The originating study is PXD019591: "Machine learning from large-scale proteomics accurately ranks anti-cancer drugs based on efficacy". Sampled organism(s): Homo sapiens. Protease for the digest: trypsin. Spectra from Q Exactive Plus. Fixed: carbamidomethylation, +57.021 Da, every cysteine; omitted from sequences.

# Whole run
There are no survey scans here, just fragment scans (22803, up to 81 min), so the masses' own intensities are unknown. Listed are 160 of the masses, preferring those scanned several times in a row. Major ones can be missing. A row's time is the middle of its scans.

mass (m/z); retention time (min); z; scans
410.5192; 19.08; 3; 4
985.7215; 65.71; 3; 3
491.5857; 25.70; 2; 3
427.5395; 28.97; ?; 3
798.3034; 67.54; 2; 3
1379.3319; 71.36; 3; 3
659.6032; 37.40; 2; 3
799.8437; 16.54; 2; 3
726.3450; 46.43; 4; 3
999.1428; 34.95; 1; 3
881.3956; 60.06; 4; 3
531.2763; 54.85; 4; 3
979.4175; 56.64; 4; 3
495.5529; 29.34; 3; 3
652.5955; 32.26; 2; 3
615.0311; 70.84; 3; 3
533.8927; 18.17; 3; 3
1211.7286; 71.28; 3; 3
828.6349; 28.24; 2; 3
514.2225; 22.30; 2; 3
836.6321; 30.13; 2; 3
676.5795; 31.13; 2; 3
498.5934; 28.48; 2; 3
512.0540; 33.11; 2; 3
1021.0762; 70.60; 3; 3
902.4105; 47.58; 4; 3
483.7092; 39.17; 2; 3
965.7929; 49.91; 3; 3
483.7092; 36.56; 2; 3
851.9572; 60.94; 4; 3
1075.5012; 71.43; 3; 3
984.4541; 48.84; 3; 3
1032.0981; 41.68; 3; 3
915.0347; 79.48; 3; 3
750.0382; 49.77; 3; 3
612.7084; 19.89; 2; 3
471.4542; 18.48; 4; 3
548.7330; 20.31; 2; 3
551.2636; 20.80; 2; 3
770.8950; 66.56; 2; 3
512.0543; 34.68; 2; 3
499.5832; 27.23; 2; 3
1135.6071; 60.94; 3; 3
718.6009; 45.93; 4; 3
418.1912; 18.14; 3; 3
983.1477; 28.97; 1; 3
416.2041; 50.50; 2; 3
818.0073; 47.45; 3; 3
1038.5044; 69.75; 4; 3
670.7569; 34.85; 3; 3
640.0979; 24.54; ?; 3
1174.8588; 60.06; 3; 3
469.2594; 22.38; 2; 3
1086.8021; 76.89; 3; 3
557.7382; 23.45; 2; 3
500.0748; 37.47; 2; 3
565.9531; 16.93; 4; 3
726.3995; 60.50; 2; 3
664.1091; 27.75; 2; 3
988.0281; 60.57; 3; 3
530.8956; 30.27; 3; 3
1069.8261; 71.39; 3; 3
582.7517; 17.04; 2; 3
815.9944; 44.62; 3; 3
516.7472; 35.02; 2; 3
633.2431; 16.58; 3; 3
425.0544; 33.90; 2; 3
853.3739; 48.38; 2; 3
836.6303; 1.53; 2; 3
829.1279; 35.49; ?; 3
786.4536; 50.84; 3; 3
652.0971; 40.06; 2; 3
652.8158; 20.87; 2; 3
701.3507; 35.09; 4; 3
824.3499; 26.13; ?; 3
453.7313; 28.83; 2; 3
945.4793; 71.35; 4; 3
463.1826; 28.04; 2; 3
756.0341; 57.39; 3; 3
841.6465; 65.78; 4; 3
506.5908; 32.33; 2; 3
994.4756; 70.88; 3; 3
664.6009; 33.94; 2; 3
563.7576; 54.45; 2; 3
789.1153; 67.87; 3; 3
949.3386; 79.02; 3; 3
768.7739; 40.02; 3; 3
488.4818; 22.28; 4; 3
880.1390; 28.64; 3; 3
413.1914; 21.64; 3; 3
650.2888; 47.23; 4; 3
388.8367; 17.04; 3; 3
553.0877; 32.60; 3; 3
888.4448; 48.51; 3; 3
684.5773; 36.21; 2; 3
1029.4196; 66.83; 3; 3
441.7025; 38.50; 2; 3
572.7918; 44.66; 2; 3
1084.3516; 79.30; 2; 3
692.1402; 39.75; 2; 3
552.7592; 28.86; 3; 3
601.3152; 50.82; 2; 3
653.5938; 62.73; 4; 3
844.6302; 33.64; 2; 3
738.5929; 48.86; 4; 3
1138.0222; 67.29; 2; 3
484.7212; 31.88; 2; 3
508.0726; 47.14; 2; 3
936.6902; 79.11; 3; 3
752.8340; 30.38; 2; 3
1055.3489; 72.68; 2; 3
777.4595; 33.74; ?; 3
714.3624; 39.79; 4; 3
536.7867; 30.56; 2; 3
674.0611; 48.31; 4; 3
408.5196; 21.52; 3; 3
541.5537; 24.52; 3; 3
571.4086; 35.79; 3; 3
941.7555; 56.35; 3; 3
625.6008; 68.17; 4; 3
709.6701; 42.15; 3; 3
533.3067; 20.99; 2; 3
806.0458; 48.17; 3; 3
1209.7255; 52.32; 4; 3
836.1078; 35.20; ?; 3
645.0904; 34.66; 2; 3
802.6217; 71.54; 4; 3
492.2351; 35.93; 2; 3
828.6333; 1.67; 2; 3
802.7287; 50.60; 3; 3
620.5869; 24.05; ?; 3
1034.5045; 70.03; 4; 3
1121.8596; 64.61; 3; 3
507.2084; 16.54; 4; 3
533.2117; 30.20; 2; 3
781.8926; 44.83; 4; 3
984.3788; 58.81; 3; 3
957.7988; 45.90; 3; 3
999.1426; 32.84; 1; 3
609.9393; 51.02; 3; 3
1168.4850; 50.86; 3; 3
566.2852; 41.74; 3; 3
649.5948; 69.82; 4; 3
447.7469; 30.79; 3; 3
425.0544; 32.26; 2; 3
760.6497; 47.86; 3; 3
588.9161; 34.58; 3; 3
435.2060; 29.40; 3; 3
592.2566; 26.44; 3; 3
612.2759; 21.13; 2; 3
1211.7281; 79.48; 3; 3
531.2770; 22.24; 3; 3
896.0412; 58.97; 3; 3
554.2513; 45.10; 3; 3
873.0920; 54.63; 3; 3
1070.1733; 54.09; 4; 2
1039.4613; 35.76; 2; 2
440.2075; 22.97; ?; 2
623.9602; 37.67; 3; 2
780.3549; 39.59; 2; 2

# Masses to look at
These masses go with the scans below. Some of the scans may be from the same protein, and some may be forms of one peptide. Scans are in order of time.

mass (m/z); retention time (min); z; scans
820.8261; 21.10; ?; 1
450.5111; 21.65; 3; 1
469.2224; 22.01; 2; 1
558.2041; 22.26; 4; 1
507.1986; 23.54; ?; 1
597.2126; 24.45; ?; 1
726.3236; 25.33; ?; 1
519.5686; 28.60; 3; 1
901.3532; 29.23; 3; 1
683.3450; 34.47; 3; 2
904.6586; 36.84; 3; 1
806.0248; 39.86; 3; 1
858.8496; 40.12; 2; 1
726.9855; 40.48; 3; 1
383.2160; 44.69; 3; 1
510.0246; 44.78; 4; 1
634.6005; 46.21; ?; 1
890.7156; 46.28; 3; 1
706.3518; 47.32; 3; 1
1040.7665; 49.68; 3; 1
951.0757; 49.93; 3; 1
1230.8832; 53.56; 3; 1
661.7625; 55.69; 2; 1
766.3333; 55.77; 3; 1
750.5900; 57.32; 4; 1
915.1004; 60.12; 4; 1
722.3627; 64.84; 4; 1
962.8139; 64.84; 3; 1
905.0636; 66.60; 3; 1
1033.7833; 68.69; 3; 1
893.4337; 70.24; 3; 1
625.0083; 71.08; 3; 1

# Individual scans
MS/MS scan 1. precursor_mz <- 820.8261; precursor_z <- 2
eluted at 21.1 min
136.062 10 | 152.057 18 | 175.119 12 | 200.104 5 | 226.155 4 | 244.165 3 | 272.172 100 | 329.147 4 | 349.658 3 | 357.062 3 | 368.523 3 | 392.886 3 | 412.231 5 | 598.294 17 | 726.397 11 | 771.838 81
Ion assignments: 175.119 [y1], 272.172 [y2], 200.104 [b3], 329.147 [b4], 412.231 [y4-H3PO4], 598.294 [y6-H3PO4], 726.397 [y7-H3PO4], 771.838 [precursor-H3PO4^2]
Best candidate: AGAEDDEEKGEGT(+79.97)PR (confidence 99%)

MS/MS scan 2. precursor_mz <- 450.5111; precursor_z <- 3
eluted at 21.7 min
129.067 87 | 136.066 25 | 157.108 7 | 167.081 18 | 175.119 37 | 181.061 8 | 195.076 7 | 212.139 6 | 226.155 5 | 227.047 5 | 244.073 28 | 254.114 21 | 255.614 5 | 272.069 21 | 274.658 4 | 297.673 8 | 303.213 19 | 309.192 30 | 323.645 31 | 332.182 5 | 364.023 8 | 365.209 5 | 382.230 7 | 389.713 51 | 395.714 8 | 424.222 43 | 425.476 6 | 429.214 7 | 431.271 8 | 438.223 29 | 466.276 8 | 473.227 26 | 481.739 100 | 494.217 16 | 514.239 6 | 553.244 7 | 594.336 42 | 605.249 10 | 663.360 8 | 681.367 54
Ion assignments: 175.119 [y1], 303.213 [y2], 431.271 [y3], 594.336 [y4], 297.673 [y4^2], 681.367 [y5], 389.713 [y6^2], 157.108 [y1-H2O], 663.360 [y5-H2O], 332.182 [y5-H2O^2], 424.222 [y7-H3PO4^2], 481.739 [y8-H3PO4^2], 272.069 [b2-H2O]
Best candidate: ECDS(+79.97)PSYQKR (confidence 99%)

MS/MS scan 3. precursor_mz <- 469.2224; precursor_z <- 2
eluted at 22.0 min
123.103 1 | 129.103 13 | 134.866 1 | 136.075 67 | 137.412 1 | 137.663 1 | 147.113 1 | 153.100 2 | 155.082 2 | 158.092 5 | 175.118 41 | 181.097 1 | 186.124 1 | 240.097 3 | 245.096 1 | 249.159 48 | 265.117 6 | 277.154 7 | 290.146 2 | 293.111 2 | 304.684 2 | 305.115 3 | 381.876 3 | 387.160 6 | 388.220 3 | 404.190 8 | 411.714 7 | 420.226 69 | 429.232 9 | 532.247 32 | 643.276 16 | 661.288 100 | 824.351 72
Ion assignments: 175.118 [y1], 290.146 [y2], 404.190 [y3], 532.247 [y4], 661.288 [y5], 824.351 [y6], 277.154 [b2], 158.092 [y1-NH3], 387.160 [y3-NH3], 643.276 [y5-H2O], 249.159 [a2], 265.117 [internal-YE-CO], 293.111 [internal-YE], 136.075 [Y immonium]
Best candidate: IYEQNDR (confidence 99%)

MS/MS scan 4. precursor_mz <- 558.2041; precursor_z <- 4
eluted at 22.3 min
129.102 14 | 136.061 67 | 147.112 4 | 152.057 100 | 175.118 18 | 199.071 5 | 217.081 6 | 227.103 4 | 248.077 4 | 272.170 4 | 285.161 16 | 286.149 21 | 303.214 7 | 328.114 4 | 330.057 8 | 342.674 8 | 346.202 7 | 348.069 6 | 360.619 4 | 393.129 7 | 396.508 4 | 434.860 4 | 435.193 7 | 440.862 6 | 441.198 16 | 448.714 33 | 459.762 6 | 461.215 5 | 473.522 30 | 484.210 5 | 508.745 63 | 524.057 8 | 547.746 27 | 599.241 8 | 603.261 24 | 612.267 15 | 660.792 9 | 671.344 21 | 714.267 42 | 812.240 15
Ion assignments: 175.118 [y1], 303.214 [y2], 285.161 [y4^2], 342.674 [y5^2], 448.714 [y7^2], 473.522 [y11^3], 286.149 [b2], 812.240 [b6], 547.746 [y9-H3PO4^2], 612.267 [y10-H3PO4^2], 660.792 [y11-H3PO4^2], 484.210 [b4-H3PO4], 599.241 [b5-H3PO4], 714.267 [b6-H3PO4], 328.114 [internal-DDP]
Best candidate: RES(+79.97)EDDPES(+79.97)EPDDHEKR (confidence 99%)

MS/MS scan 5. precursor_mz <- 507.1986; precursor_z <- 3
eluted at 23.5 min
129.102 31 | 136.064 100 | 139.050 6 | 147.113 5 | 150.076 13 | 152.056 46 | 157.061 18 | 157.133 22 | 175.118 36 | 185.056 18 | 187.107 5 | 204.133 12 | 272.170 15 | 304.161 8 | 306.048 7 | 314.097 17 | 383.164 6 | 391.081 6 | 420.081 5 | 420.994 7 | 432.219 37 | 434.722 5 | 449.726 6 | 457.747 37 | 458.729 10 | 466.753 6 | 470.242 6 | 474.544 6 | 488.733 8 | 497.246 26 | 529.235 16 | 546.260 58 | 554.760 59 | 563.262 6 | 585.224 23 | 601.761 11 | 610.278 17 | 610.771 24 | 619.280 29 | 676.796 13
Ion assignments: 175.118 [y1], 304.161 [y2], 432.219 [y4], 546.260 [y5], 497.246 [y8^2], 554.760 [y9^2], 619.280 [y10^2], 676.796 [y11^2], 529.235 [y5-NH3], 488.733 [y8-NH3^2], 610.278 [y10-H2O^2], 610.771 [y10-NH3^2], 185.056 [b2-H3PO4], 314.097 [b3-H3PO4], 585.224 [b5-H3PO4], 474.544 [precursor-H3PO4^3]
Best candidate: S(+79.97)DEDRYQNGAER (confidence 99%)

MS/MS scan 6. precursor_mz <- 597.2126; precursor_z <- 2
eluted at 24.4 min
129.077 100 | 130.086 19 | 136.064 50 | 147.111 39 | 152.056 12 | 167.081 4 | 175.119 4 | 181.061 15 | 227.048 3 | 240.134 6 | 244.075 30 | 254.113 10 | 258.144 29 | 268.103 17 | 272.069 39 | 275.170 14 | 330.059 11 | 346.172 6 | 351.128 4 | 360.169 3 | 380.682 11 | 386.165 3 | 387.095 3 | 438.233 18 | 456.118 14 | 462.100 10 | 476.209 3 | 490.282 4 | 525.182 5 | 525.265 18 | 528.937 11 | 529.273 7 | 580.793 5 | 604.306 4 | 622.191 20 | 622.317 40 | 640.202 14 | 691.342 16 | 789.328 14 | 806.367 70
Compared with scan 2, this peptide measures about 156.10 Da lighter. Shifted by that mass: scan 2's y2 to 147.111 (y1 here), y3 to 275.170 (y2 here), y4 to 438.233 (y3 here), y5 to 525.265 (y4 here).
Ion assignments: 147.111 [y1], 275.170 [y2], 438.233 [y3], 525.265 [y4], 622.317 [y5], 130.086 [y1-NH3], 258.144 [y2-NH3], 604.306 [y5-H2O], 691.342 [y6-H3PO4], 346.172 [y6-H3PO4^2], 806.367 [y7-H3PO4], 272.069 [b2-H2O], 387.095 [b3-H2O], 476.209 [internal-PSYQ]
Best candidate: ECDS(+79.97)PSYQK (confidence 99%)

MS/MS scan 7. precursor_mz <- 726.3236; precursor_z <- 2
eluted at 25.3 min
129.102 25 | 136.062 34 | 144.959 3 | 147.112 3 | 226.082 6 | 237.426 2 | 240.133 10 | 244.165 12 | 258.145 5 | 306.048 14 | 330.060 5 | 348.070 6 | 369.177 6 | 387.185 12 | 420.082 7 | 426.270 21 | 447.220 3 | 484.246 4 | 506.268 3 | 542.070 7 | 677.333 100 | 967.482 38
Ion assignments: 147.112 [y1], 244.165 [y2], 258.145 [b2], 387.185 [b3], 484.246 [b4], 129.102 [y1-H2O], 426.270 [y4-H3PO4], 967.482 [y9-H3PO4], 240.133 [b2-H2O], 369.177 [b3-H2O], 677.333 [precursor-H3PO4^2]
Best candidate: KEEPSQNDIS(+79.97)PK (confidence 95%) / KEEPS(+79.97)QNDISPK (confidence 5%)
Too few site-determining ions to place the modification firmly.

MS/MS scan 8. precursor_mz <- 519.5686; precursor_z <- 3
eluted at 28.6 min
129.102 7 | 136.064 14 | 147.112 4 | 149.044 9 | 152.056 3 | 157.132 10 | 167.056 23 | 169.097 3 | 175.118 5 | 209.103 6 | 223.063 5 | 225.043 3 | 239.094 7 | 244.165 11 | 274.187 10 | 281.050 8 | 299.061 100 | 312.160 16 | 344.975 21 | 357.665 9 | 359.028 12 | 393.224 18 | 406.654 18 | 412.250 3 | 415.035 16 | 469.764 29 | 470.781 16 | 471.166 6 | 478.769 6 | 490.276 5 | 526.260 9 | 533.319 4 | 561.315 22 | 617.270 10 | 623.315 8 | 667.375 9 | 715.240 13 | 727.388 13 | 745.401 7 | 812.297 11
Ion assignments: 147.112 [y1], 244.165 [y2], 715.240 [y6], 812.297 [y7], 406.654 [y7^2], 393.224 [b4], 490.276 [b5], 561.315 [b6], 745.401 [b8], 129.102 [y1-H2O], 617.270 [y6-H3PO4], 357.665 [y7-H3PO4^2], 727.388 [b8-H2O], 157.132 [a2], 533.319 [a6]
Best candidate: ALAHPAPSPGSCS(+79.97)PK (confidence 80%) / ALAHPAPSPGS(+79.97)CSPK (confidence 15%)
Too few site-determining ions to place the modification firmly.

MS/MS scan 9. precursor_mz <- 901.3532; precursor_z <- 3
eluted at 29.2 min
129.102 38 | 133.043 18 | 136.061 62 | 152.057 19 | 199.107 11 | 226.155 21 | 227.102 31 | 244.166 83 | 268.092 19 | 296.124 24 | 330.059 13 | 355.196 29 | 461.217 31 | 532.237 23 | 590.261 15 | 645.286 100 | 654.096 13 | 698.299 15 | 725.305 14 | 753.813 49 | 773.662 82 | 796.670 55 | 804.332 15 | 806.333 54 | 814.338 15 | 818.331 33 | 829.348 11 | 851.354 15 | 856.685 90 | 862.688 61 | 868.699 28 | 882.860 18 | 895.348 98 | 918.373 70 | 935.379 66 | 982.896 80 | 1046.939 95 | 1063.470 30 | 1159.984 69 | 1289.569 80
Ion assignments: 244.166 [y2], 461.217 [y4], 590.261 [y5], 806.333 [y7], 935.379 [y8], 1063.470 [y9], 532.237 [y9^2], 1289.569 [y11], 645.286 [y11^2], 725.305 [y12^2], 753.813 [y13^2], 818.331 [y14^2], 882.860 [y15^2], 918.373 [y16^2], 982.896 [y17^2], 1046.939 [y18^2], 1159.984 [y20^2], 773.662 [y20^3], 129.102 [y1-H2O], 226.155 [y2-H2O], 868.699 [precursor-H3PO4^3], 895.348 [precursor-H2O^3], 199.107 [internal-PE-CO], 227.102 [internal-PE], 355.196 [internal-PEK], 133.043 [C(cam) immonium]
Best candidate: ESS(+79.97)PEKEAEEGCPEKESEEGCPK (confidence 85%) / ES(+79.97)SPEKEAEEGCPEKESEEGCPK (confidence 15%)
Too few site-determining ions to place the modification firmly.

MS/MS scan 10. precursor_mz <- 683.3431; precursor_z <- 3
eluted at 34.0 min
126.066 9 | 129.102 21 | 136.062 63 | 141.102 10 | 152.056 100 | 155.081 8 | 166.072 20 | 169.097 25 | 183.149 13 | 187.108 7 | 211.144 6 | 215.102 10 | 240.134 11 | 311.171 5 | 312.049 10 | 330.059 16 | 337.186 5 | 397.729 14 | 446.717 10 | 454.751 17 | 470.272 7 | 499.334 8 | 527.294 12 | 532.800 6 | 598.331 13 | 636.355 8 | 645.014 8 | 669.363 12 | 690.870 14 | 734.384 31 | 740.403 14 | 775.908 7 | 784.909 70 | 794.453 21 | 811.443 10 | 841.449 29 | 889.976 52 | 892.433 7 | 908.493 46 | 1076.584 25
Ion assignments: 470.272 [y4], 527.294 [y5], 598.331 [y6], 669.363 [y7], 740.403 [y8], 811.443 [y9], 908.493 [y10], 454.751 [y10^2], 1076.584 [y12], 240.134 [internal-APA], 311.171 [internal-APAA], 337.186 [internal-PAPA]
Best candidate: QRSPS(+79.97)PAPAPAPAAAAGPPTR (confidence 55%) / QRS(+79.97)PSPAPAPAPAAAAGPPTR (confidence 35%)
Too few site-determining ions to place the modification firmly.

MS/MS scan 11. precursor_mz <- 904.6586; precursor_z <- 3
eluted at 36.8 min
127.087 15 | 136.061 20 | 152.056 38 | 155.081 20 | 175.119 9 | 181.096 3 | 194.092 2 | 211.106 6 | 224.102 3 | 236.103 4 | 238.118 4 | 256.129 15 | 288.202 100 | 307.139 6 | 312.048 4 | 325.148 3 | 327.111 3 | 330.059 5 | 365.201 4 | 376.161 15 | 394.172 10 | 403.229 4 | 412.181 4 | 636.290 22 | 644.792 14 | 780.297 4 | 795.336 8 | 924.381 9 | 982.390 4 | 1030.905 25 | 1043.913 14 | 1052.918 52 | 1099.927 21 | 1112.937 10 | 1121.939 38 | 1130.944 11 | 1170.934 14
Ion assignments: 175.119 [y1], 288.202 [y2], 403.229 [y3], 155.081 [b2], 256.129 [b3], 365.201 [y6-H3PO4^2], 644.792 [y11-H3PO4^2], 795.336 [y14-H3PO4^2], 1052.918 [y18-H3PO4^2], 238.118 [b3-H2O], 325.148 [b4-H2O], 412.181 [b5-H3PO4], 127.087 [a2]
Best candidate: GPTSS(+79.97)PCEEEGDEGEEDRTS(+79.97)DLR (confidence 40%) / GPTSS(+79.97)PCEEEGDEGEEDRT(+79.97)SDLR (confidence 35%) / GPTS(+79.97)SPCEEEGDEGEEDRTS(+79.97)DLR (confidence 5%)
Too few site-determining ions to place the modification firmly.

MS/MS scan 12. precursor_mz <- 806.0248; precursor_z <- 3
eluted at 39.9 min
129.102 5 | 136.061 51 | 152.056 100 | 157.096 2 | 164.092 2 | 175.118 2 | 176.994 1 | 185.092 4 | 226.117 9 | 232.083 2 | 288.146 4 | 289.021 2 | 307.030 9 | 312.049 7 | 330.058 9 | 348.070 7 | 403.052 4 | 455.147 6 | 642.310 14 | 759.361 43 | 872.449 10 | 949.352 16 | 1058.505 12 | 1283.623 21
Ion assignments: 175.118 [y1], 759.361 [y7], 872.449 [y8], 1058.505 [y10], 1283.623 [y12], 642.310 [y12^2], 288.146 [b2], 455.147 [b3], 949.352 [b8]
Best candidate: MRS(+79.97)PPGENPSPQGELPSPESSR (confidence 90%)

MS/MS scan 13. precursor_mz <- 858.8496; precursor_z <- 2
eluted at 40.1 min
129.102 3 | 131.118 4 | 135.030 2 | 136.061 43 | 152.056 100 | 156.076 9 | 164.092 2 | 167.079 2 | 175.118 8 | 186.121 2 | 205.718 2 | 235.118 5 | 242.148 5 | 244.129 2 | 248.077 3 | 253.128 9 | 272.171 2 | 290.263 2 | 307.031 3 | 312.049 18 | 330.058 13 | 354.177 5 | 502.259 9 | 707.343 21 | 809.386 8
Ion assignments: 156.076 [y1], 253.128 [y2], 354.177 [y3], 707.343 [y7], 242.148 [b2], 235.118 [y2-H2O]
Best candidate: LQES(+79.97)PEDMPAGQTPH (confidence 90%)

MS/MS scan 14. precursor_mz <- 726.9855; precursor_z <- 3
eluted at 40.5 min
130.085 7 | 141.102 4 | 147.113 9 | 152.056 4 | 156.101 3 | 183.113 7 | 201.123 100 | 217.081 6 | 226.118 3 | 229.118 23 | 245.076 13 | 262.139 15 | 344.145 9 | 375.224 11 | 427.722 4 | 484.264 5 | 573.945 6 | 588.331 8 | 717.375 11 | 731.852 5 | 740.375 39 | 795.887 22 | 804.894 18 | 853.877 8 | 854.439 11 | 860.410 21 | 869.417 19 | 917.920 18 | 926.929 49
Ion assignments: 147.113 [y1], 262.139 [y2], 375.224 [y3], 588.331 [y5], 717.375 [y6], 854.439 [y7], 427.722 [y7^2], 484.264 [y8^2], 853.877 [y14^2], 229.118 [b2], 344.145 [b3], 130.085 [y1-NH3], 740.375 [y13-H3PO4^2], 804.894 [y14-H3PO4^2], 869.417 [y15-H3PO4^2], 926.929 [y16-H3PO4^2], 201.123 [a2], 217.081 [internal-DE-CO], 245.076 [internal-DE]
Best candidate: DLDEEGS(+79.97)EKELHENVLDK (confidence 99%)

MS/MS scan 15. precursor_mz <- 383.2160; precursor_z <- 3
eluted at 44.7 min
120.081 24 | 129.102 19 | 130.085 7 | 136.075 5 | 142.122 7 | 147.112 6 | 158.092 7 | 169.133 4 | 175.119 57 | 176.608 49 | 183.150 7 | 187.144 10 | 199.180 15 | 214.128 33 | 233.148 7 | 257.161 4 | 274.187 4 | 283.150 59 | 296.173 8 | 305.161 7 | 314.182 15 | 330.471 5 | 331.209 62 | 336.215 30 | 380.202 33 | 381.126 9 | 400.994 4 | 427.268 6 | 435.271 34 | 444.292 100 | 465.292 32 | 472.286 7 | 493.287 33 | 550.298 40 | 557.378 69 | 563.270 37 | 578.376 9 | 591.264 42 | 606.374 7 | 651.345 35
Ion assignments: 175.119 [y1], 274.187 [y2], 331.209 [y3], 444.292 [y4], 557.378 [y5], 214.128 [b2], 381.126 [b3], 591.264 [b5], 158.092 [y1-NH3], 257.161 [y2-NH3], 314.182 [y3-NH3], 427.268 [y4-NH3], 283.150 [b3-H3PO4], 380.202 [b4-H3PO4], 493.287 [b5-H3PO4], 606.374 [b6-H3PO4], 563.270 [a5]
Best candidate: RGS(+79.97)PLLIGVR (confidence 99%)

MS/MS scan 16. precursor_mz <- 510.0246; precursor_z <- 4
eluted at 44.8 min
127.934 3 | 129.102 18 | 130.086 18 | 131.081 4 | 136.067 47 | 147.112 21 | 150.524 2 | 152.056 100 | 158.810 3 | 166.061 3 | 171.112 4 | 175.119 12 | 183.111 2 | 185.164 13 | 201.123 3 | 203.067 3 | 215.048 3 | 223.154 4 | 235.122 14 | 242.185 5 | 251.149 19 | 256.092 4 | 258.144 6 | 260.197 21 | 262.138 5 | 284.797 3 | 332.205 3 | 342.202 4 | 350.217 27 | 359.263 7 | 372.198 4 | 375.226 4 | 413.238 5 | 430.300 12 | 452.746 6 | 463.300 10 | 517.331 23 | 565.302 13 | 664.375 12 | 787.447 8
Ion assignments: 147.112 [y1], 260.197 [y2], 359.263 [y3], 430.300 [y4], 517.331 [y5], 350.217 [b3], 463.300 [b4], 664.375 [b6], 129.102 [y1-H2O], 130.086 [y1-NH3], 242.185 [y2-H2O], 332.205 [b3-H2O], 185.164 [a2], 258.144 [internal-SAV]
Best candidate: VIHLSNLPHSGYSDSAVLK (confidence 90%)

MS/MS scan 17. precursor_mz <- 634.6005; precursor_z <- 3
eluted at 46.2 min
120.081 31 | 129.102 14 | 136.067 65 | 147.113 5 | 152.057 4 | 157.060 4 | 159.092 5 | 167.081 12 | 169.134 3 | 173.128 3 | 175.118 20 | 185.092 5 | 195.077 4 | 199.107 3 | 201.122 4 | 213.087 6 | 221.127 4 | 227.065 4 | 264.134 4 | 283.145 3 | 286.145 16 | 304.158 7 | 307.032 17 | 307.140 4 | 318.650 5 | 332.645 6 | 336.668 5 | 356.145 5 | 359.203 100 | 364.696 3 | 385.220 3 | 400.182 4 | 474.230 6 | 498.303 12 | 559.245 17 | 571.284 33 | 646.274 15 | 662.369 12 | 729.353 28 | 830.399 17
Ion assignments: 175.118 [y1], 359.203 [y3], 474.230 [y4], 571.284 [y5], 286.145 [y5^2], 336.668 [y6^2], 729.353 [y7], 830.399 [y8], 157.060 [b2-H3PO4], 332.645 [b6-H3PO4^2], 167.081 [internal-PS-H2O], 185.092 [internal-PS], 199.107 [internal-TP], 213.087 [internal-PD], 120.081 [F immonium]
Best candidate: SS(+79.97)PCIHYFTGTPDPSR (confidence 80%) / S(+79.97)SPCIHYFTGTPDPSR (confidence 15%)
Too few site-determining ions to place the modification firmly.

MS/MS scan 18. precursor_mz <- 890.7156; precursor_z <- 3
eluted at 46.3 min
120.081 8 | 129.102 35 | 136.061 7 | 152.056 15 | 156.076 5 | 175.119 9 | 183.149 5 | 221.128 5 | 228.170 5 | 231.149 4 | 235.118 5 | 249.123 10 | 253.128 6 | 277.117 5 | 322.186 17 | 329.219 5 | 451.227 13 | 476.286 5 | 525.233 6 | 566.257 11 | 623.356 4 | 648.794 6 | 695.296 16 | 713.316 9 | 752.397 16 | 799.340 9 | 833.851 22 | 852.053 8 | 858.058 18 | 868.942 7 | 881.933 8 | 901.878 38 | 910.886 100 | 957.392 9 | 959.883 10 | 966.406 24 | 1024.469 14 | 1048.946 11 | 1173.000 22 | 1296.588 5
Ion assignments: 175.119 [y1], 322.186 [y2], 451.227 [y3], 566.257 [y4], 695.296 [y5], 1024.469 [y8], 1296.588 [y11], 648.794 [y11^2], 713.316 [y12^2], 799.340 [y14^2], 959.883 [y17^2], 228.170 [b2], 329.219 [b3], 476.286 [b4], 623.356 [b5], 752.397 [b6], 833.851 [y15-H3PO4^2], 910.886 [y17-H3PO4^2], 1048.946 [y19-H3PO4^2], 1173.000 [y21-H3PO4^2], 858.058 [precursor-H3PO4^3], 221.128 [internal-TF-CO], 249.123 [internal-TF], 277.117 [internal-FE], 525.233 [internal-TFFE], 120.081 [F immonium]
Best candidate: KVTFFEPGS(+79.97)GDENGTSNKEDEFR (confidence 99%)

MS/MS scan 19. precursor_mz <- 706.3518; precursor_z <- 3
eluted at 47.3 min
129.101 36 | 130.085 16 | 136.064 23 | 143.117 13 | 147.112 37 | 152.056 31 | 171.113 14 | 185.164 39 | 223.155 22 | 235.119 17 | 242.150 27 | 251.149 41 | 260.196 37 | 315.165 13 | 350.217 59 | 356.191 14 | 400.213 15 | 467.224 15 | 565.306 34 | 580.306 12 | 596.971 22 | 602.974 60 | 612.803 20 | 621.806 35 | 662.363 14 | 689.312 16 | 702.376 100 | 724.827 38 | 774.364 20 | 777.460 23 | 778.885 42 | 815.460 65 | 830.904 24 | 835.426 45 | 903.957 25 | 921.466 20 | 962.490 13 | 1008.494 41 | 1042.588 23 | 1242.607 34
Against scan 16, this peptide measures about 79.96 Da heavier. Recurring here: that scan's b3, y1 and y2.
Ion assignments: 147.112 [y1], 260.196 [y2], 350.217 [b3], 777.460 [b7], 129.101 [y1-H2O], 130.085 [y1-NH3], 921.466 [y9-H3PO4], 1008.494 [y10-H3PO4], 1242.607 [y12-H3PO4], 621.806 [y12-H3PO4^2], 778.885 [y15-H3PO4^2], 835.426 [y16-H3PO4^2], 903.957 [y17-H3PO4^2], 830.904 [b16-H3PO4^2], 185.164 [a2], 315.165 [internal-LSN]
Best candidate: VIHLSNLPHSGYS(+79.97)DSAVLK (confidence 60%) / VIHLSNLPHSGYSDS(+79.97)AVLK (confidence 35%)
Too few site-determining ions to place the modification firmly.

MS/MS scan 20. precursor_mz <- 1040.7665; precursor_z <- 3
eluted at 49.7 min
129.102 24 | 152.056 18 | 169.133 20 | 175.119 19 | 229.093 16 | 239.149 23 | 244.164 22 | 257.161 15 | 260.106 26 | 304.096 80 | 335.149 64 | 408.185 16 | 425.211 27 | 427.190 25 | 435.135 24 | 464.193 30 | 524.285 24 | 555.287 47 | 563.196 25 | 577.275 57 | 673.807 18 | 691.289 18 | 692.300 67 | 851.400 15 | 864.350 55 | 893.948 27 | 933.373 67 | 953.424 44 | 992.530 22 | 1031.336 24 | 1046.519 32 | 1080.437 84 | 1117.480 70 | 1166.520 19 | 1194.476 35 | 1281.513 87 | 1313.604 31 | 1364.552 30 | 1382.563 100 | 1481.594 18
Ion assignments: 175.119 [y1], 335.149 [y2], 464.193 [y3], 577.275 [y4], 692.300 [y5], 864.350 [y7], 1031.336 [y8], 304.096 [b3], 435.135 [b4], 563.196 [b5], 691.289 [b6], 1117.480 [b11], 1313.604 [b13], 933.373 [y8-H3PO4], 1080.437 [y9-H3PO4], 1194.476 [y10-H3PO4], 1281.513 [y11-H3PO4], 1382.563 [y12-H3PO4], 953.424 [y18-H3PO4^2], 1166.520 [y23-H3PO4^2], 229.093 [internal-GGN], 257.161 [internal-QK], 260.106 [internal-MQ], 425.211 [internal-PVGGN], 427.190 [internal-PGSNA], 524.285 [internal-PVGGNV]
Best candidate: DGMMQKPGSNAPVGGNVTSNFS(+79.97)GDDLECR (confidence 99%)

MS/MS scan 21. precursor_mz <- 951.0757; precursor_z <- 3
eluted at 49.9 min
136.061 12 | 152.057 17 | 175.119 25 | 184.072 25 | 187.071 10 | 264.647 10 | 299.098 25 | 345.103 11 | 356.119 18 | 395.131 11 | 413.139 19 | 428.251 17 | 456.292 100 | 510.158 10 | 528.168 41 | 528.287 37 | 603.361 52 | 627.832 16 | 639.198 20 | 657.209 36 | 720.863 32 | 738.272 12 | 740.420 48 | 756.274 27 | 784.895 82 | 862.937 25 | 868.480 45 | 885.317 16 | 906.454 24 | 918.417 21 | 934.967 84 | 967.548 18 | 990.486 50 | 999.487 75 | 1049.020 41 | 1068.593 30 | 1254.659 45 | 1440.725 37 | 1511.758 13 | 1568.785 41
Ion assignments: -
Best candidate: not identified

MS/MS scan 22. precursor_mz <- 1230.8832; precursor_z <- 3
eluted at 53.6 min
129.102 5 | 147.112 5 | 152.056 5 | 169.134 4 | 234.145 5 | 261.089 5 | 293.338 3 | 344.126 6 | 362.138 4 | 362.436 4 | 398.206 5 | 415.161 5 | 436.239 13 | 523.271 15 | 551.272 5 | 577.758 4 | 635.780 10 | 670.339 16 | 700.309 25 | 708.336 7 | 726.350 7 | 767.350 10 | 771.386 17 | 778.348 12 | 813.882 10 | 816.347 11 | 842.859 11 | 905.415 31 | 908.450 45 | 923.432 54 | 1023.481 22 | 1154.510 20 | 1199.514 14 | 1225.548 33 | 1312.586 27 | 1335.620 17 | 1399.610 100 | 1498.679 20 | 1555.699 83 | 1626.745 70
Ion assignments: 147.112 [y1], 234.145 [y2], 436.239 [y4], 523.271 [y5], 670.339 [y6], 771.386 [y7], 908.450 [y8], 1154.510 [y10], 577.758 [y10^2], 1225.548 [y11], 1312.586 [y12], 1399.610 [y13], 700.309 [y13^2], 1498.679 [y14], 1555.699 [y15], 778.348 [y15^2], 1626.745 [y16], 1335.620 [y27^2], 726.350 [b8], 129.102 [y1-H2O], 708.336 [b8-H2O], 923.432 [b10-H3PO4], 1199.514 [b12-H2O], 635.780 [b13-H2O^2], 816.347 [b16-H2O^2], 261.089 [internal-ME], 344.126 [internal-MET-H2O], 362.138 [internal-MET]
Best candidate: EAGSGPARQS(+79.97)PVAMETASTGVAGVSSAMDHTFSTTSK (confidence 85%) / EAGS(+79.97)GPARQSPVAMETASTGVAGVSSAMDHTFSTTSK (confidence 5%)
Too few site-determining ions to place the modification firmly.

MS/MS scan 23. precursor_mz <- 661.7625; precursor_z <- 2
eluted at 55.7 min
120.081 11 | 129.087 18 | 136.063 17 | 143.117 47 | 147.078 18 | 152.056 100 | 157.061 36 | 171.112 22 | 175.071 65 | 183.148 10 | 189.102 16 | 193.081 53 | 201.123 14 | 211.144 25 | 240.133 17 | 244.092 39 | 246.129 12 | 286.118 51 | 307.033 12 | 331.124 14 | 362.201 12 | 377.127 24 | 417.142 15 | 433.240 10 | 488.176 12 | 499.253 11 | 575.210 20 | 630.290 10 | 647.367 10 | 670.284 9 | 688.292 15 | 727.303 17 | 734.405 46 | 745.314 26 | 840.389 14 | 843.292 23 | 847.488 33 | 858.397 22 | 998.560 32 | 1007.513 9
Ion assignments: 193.081 [y2], 171.112 [b2], 843.292 [b8], 175.071 [y2-H2O], 240.133 [b3-H3PO4], 499.253 [b6-H3PO4], 630.290 [b7-H3PO4], 745.314 [b8-H3PO4], 858.397 [b9-H3PO4], 143.117 [a2]
Best candidate: GLS(+79.97)ASTMDLSSSS (confidence 40%) / GLSAS(+79.97)TMDLSSSS (confidence 35%) / GLSAST(+79.97)MDLSSSS (confidence 25%)
Too few site-determining ions to place the modification firmly.

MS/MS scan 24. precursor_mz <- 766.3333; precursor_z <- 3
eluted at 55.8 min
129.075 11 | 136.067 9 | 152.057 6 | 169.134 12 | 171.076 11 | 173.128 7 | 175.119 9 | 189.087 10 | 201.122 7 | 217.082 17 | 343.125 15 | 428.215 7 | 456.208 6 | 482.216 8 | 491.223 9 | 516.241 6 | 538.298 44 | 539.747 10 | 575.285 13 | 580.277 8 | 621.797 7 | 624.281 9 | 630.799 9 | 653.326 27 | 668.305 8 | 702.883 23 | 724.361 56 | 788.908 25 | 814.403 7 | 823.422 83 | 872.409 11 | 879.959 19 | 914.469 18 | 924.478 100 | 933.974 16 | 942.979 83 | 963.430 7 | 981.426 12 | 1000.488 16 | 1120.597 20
Ion assignments: 175.119 [y1], 538.298 [y4], 653.326 [y5], 724.361 [y6], 924.478 [y8], 1120.597 [y10], 702.883 [y12^2], 788.908 [y14^2], 872.409 [y15^2], 217.082 [b2], 879.959 [y16-H3PO4^2], 343.125 [b4-H3PO4], 456.208 [b5-H3PO4], 189.087 [a2], 173.128 [internal-VT-CO], 201.122 [internal-VT]
Best candidate: TDGS(+79.97)IS(+79.97)GDRQPVTVADYISR (confidence 95%)

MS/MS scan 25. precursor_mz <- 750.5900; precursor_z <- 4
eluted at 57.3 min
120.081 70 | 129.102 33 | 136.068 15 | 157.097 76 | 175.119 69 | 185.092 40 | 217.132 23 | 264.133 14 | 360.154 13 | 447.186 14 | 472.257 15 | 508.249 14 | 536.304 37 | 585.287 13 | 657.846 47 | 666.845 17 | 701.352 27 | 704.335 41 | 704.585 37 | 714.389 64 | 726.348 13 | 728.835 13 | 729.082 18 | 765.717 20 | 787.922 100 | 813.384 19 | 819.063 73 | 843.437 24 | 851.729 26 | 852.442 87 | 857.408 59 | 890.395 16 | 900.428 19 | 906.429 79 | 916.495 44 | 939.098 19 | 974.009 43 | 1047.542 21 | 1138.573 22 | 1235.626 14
Ion assignments: 175.119 [y1], 508.249 [y4], 585.287 [y9^2], 851.729 [y20^3], 939.098 [y22^3], 728.835 [y23^4], 185.092 [b2], 447.186 [b4], 472.257 [y8-H3PO4^2], 536.304 [y9-H3PO4^2], 657.846 [y11-H3PO4^2], 714.389 [y12-H3PO4^2], 787.922 [y13-H3PO4^2], 852.442 [y14-H3PO4^2], 916.495 [y15-H3PO4^2], 974.009 [y16-H3PO4^2], 1047.542 [y17-H3PO4^2], 157.097 [a2], 360.154 [internal-PFD], 120.081 [F immonium], 729.082 [y23^4 isotope]
Best candidate: SPFDCSNFDKEFLNEKPRLS(+79.97)FADR (confidence 99%)

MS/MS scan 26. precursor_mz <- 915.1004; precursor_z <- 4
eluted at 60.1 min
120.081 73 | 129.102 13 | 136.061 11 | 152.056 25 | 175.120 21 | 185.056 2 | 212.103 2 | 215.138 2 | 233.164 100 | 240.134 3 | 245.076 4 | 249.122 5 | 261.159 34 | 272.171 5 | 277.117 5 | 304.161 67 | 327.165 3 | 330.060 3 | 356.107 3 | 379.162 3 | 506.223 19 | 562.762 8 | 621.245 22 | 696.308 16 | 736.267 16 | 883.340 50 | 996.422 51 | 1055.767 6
Ion assignments: 175.120 [y1], 304.161 [y2], 506.223 [y4], 621.245 [y5], 736.267 [y6], 883.340 [y7], 996.422 [y8], 562.762 [y9^2], 261.159 [b2], 233.164 [a2], 245.076 [internal-ED], 249.122 [internal-FE-CO], 277.117 [internal-FE], 120.081 [F immonium]
Best candidate: LFEDDDS(+79.97)NEKLFDEEEDS(+79.97)SEKLFDDSDER (confidence 35%) / LFEDDDS(+79.97)NEKLFDEEEDSS(+79.97)EKLFDDSDER (confidence 30%) / LFEDDDSNEKLFDEEEDS(+79.97)S(+79.97)EKLFDDSDER (confidence 20%)
Too few site-determining ions to place the modification firmly.

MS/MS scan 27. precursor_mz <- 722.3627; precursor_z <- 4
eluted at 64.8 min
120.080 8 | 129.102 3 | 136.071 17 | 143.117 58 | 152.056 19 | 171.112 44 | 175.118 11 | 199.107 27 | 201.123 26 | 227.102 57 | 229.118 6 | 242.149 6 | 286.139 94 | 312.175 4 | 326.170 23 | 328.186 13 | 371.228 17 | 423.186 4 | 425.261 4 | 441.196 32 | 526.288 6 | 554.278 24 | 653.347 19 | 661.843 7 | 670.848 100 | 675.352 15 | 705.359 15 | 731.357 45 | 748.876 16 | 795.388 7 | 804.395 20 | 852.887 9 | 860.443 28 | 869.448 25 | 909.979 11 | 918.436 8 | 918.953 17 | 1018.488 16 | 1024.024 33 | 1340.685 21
Ion assignments: 175.118 [y1], 312.175 [y2], 425.261 [y3], 675.352 [y5], 804.395 [y6], 1018.488 [y8], 1340.685 [y11], 670.848 [y11^2], 918.436 [y15^2], 171.112 [b2], 286.139 [b3], 661.843 [y11-H2O^2], 705.359 [y12-H3PO4^2], 748.876 [y13-H3PO4^2], 852.887 [y14-H2O^2], 869.448 [y15-H3PO4^2], 143.117 [a2], 199.107 [internal-PE-CO], 201.123 [internal-LD-CO], 227.102 [internal-PE], 229.118 [internal-LD], 242.149 [internal-IQ], 326.170 [internal-DIP], 328.186 [internal-VDL], 441.196 [internal-PEVD], 554.278 [internal-PEVDL], 653.347 [internal-PEVDLV]
Best candidate: GLDIPEVDLVIQSS(+79.97)PPKDVESYIHR (confidence 98%)

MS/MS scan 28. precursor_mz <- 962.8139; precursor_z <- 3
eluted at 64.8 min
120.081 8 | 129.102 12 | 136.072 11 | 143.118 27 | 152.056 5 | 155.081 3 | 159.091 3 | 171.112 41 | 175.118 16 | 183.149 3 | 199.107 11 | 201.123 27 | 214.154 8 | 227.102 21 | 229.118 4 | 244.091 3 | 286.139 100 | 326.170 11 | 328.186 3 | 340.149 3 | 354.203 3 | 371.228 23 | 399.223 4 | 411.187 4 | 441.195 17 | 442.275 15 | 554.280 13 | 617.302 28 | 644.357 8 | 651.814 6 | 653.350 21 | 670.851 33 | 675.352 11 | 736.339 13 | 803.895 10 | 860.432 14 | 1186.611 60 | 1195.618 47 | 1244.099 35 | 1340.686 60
The same neutral mass as scan 27, in a different charge state and at about the same time. Shared peaks include that scan's b2, b3, y1, y5, y11 and y11^2.
Ion assignments: 175.118 [y1], 675.352 [y5], 1340.686 [y11], 670.851 [y11^2], 171.112 [b2], 286.139 [b3], 399.223 [b4], 1195.618 [y21-H3PO4^2], 143.118 [a2], 371.228 [a4], 199.107 [internal-PE-CO], 201.123 [internal-LD-CO], 227.102 [internal-PE], 229.118 [internal-LD], 326.170 [internal-DIP], 328.186 [internal-VDL], 441.195 [internal-PEVD], 554.280 [internal-PEVDL], 653.350 [internal-PEVDLV]
Best candidate: GLDIPEVDLVIQSS(+79.97)PPKDVESYIHR (confidence 75%) / GLDIPEVDLVIQS(+79.97)SPPKDVESYIHR (confidence 15%)
Too few site-determining ions to place the modification firmly.

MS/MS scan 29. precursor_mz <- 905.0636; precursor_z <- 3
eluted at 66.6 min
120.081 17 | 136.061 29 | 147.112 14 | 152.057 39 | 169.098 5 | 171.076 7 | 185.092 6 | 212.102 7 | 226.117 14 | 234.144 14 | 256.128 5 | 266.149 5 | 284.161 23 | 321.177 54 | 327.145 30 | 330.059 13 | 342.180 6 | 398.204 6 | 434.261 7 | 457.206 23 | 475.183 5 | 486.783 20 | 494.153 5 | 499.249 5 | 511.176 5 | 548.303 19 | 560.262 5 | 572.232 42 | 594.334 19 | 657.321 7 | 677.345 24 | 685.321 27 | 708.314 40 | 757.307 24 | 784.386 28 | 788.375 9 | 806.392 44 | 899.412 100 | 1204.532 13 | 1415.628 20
Ion assignments: 147.112 [y1], 234.144 [y2], 321.177 [y3], 434.261 [y4], 548.303 [y5], 677.345 [y6], 806.392 [y7], 757.307 [y13^2], 788.375 [y7-H2O], 1204.532 [y11-H3PO4], 1415.628 [y13-H3PO4], 708.314 [y13-H3PO4^2], 171.076 [b2-H2O], 284.161 [b3-H2O], 212.102 [internal-PN], 342.180 [internal-PPF], 457.206 [internal-PPFD], 475.183 [internal-PFDD], 572.232 [internal-PPFDD], 685.321 [internal-PPFDDI], 120.081 [F immonium]
Best candidate: STLPPFDDIVDPNDS(+79.97)DVEENISSK (confidence 90%)

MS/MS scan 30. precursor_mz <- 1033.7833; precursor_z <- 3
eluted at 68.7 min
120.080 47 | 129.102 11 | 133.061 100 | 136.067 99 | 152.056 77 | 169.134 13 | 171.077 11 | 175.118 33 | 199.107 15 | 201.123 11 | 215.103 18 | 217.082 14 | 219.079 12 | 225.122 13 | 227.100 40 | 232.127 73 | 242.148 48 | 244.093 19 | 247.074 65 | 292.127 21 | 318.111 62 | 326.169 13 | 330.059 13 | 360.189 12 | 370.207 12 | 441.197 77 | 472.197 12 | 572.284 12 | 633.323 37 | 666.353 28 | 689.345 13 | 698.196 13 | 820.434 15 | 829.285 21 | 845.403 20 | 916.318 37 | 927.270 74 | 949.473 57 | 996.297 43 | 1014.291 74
Ion assignments: 133.061 [y1], 232.127 [y2], 360.189 [y3], 698.196 [b6], 927.270 [b9], 1014.291 [b10], 215.103 [y2-NH3], 829.285 [b9-H3PO4], 916.318 [b10-H3PO4], 996.297 [b10-H2O], 326.169 [internal-PEV], 370.207 [internal-QLQ], 441.197 [internal-PEVD]
Best candidate: KGS(+79.97)DDDGGDSPVQDIDTPEVDLYQLQVN (confidence 60%)

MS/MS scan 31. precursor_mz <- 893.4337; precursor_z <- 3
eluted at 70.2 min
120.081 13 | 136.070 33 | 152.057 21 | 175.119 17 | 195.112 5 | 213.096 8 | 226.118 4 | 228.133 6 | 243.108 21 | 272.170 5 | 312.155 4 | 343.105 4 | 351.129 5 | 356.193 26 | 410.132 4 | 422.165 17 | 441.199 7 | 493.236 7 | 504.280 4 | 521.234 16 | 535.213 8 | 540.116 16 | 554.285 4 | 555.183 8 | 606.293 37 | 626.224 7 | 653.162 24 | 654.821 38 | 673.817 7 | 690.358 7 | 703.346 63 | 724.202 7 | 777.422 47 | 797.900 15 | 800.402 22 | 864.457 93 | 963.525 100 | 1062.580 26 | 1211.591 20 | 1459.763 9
Ion assignments: 175.119 [y1], 272.170 [y2], 1211.591 [y12], 606.293 [y12^2], 654.821 [y13^2], 703.346 [y14^2], 800.402 [y16^2], 410.132 [b3], 312.155 [b3-H3PO4], 441.199 [b4-H3PO4], 554.285 [b5-H3PO4], 226.118 [internal-GAP]
Best candidate: S(+79.97)LEEILNSIPPPPPPAMTNEAGAPR (confidence 90%)

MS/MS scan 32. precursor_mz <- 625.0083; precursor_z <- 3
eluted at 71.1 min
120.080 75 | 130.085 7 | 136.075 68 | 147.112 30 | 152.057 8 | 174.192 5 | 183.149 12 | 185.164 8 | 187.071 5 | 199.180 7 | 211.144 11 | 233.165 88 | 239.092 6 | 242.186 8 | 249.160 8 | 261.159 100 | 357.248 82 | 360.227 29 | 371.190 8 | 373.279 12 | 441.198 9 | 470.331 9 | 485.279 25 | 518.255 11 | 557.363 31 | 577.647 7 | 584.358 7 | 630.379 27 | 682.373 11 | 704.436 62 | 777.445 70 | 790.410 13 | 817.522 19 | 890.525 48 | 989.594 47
Ion assignments: 147.112 [y1], 357.248 [y3], 470.331 [y4], 557.363 [y5], 704.436 [y6], 817.522 [y7], 242.186 [b2], 130.085 [y1-NH3], 682.373 [b6-H3PO4], 183.149 [internal-LP-CO], 211.144 [internal-LP], 120.080 [F immonium], 136.075 [Y immonium]
Best candidate: IKS(+79.97)LEEIYLFSLPIK (confidence 70%) / IKSLEEIY(+79.97)LFSLPIK (confidence 30%)
Too few site-determining ions to place the modification firmly.
Likely interfering peptide: LFVLFGAEILK [z=2] - 261.159 [b2], 360.227 [b3], 373.279 [y3], 630.379 [y6], 777.445 [y7], 989.594 [y9]

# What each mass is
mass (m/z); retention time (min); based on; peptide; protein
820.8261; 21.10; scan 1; AGAEDDEEKGEGT(+79.97)PR; ZC3H18
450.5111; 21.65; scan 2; ECDS(+79.97)PSYQKR; CT45A10 (or a close relative)
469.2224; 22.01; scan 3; IYEQNDR; MSN
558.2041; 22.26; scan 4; RES(+79.97)EDDPES(+79.97)EPDDHEKR; GCFC2
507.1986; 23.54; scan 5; S(+79.97)DEDRYQNGAER; CWC22
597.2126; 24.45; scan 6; ECDS(+79.97)PSYQK; CT45A10 (or a close relative)
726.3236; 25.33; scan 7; KEEPSQNDIS(+79.97)PK (site uncertain); DDX21
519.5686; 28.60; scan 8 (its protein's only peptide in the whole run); ALAHPAPSPGSCS(+79.97)PK (site uncertain); ZFP36L2 (rests on one peptide)
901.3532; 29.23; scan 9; ESS(+79.97)PEKEAEEGCPEKESEEGCPK (site uncertain); HTATSF1
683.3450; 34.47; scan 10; QRSPS(+79.97)PAPAPAPAAAAGPPTR (site uncertain); SCAF1
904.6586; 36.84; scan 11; GPTSS(+79.97)PCEEEGDEGEEDRTS(+79.97)DLR (site uncertain); ZC3H18
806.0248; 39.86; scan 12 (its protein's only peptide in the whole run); MRS(+79.97)PPGENPSPQGELPSPESSR; ZNF496 (rests on one peptide)
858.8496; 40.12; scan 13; LQES(+79.97)PEDMPAGQTPH; MCM4
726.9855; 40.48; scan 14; DLDEEGS(+79.97)EKELHENVLDK; HTATSF1
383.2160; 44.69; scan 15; RGS(+79.97)PLLIGVR; GFPT1 (or a close relative)
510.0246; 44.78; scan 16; VIHLSNLPHSGYSDSAVLK; MATR3
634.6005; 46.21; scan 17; SS(+79.97)PCIHYFTGTPDPSR (site uncertain); SCRN1
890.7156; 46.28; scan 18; KVTFFEPGS(+79.97)GDENGTSNKEDEFR; STAU1
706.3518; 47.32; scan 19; VIHLSNLPHSGYS(+79.97)DSAVLK (site uncertain); MATR3
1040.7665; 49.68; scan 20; DGMMQKPGSNAPVGGNVTSNFS(+79.97)GDDLECR; CT45A10
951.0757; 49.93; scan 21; no label; -
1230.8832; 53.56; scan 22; EAGSGPARQS(+79.97)PVAMETASTGVAGVSSAMDHTFSTTSK (site uncertain); RTN1
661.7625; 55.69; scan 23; GLS(+79.97)ASTMDLSSSS (site uncertain); KLC4
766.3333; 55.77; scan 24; TDGS(+79.97)IS(+79.97)GDRQPVTVADYISR; FXR2
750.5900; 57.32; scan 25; SPFDCSNFDKEFLNEKPRLS(+79.97)FADR; PRKCQ
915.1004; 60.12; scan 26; LFEDDDS(+79.97)NEKLFDEEEDS(+79.97)SEKLFDDSDER (site uncertain); HTATSF1
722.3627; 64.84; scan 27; GLDIPEVDLVIQSS(+79.97)PPKDVESYIHR; DDX21
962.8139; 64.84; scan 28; GLDIPEVDLVIQSS(+79.97)PPKDVESYIHR (site uncertain); DDX21
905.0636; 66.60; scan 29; STLPPFDDIVDPNDS(+79.97)DVEENISSK; MLLT3
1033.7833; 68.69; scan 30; KGS(+79.97)DDDGGDSPVQDIDTPEVDLYQLQVN (uncertain); SAP30, if the peptide is right
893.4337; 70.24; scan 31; S(+79.97)LEEILNSIPPPPPPAMTNEAGAPR; SMC4
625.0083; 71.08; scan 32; IKS(+79.97)LEEIYLFSLPIK (site uncertain); RPS2

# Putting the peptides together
- Scans 1 and 11: 2 peptides of Zinc finger CCCH domain-containing protein 18 (ZC3H18, Q86VM9). These scans cover residues 91-113 and 150-164 of its 953 residues.
- Scans 2, 6 and 20: 3 peptides of Cancer/testis antigen family 45 member A10 (CT45A10, P0DMU9). These scans cover residues 21-30 and 82-110 of its 189 residues. 2 of the peptides could also come from a close relative.
- Scans 7, 27 and 28: 2 peptides of Nucleolar RNA helicase 2 (DDX21, Q9NR30). These scans cover residues 80-91 and 500-524 of its 783 residues.
- Scans 9, 14 and 26: 3 peptides of 17S U2 SnRNP complex component HTATSF1 (HTATSF1, O43719). These scans cover residues 451-473, 573-590 and 696-724 of its 755 residues.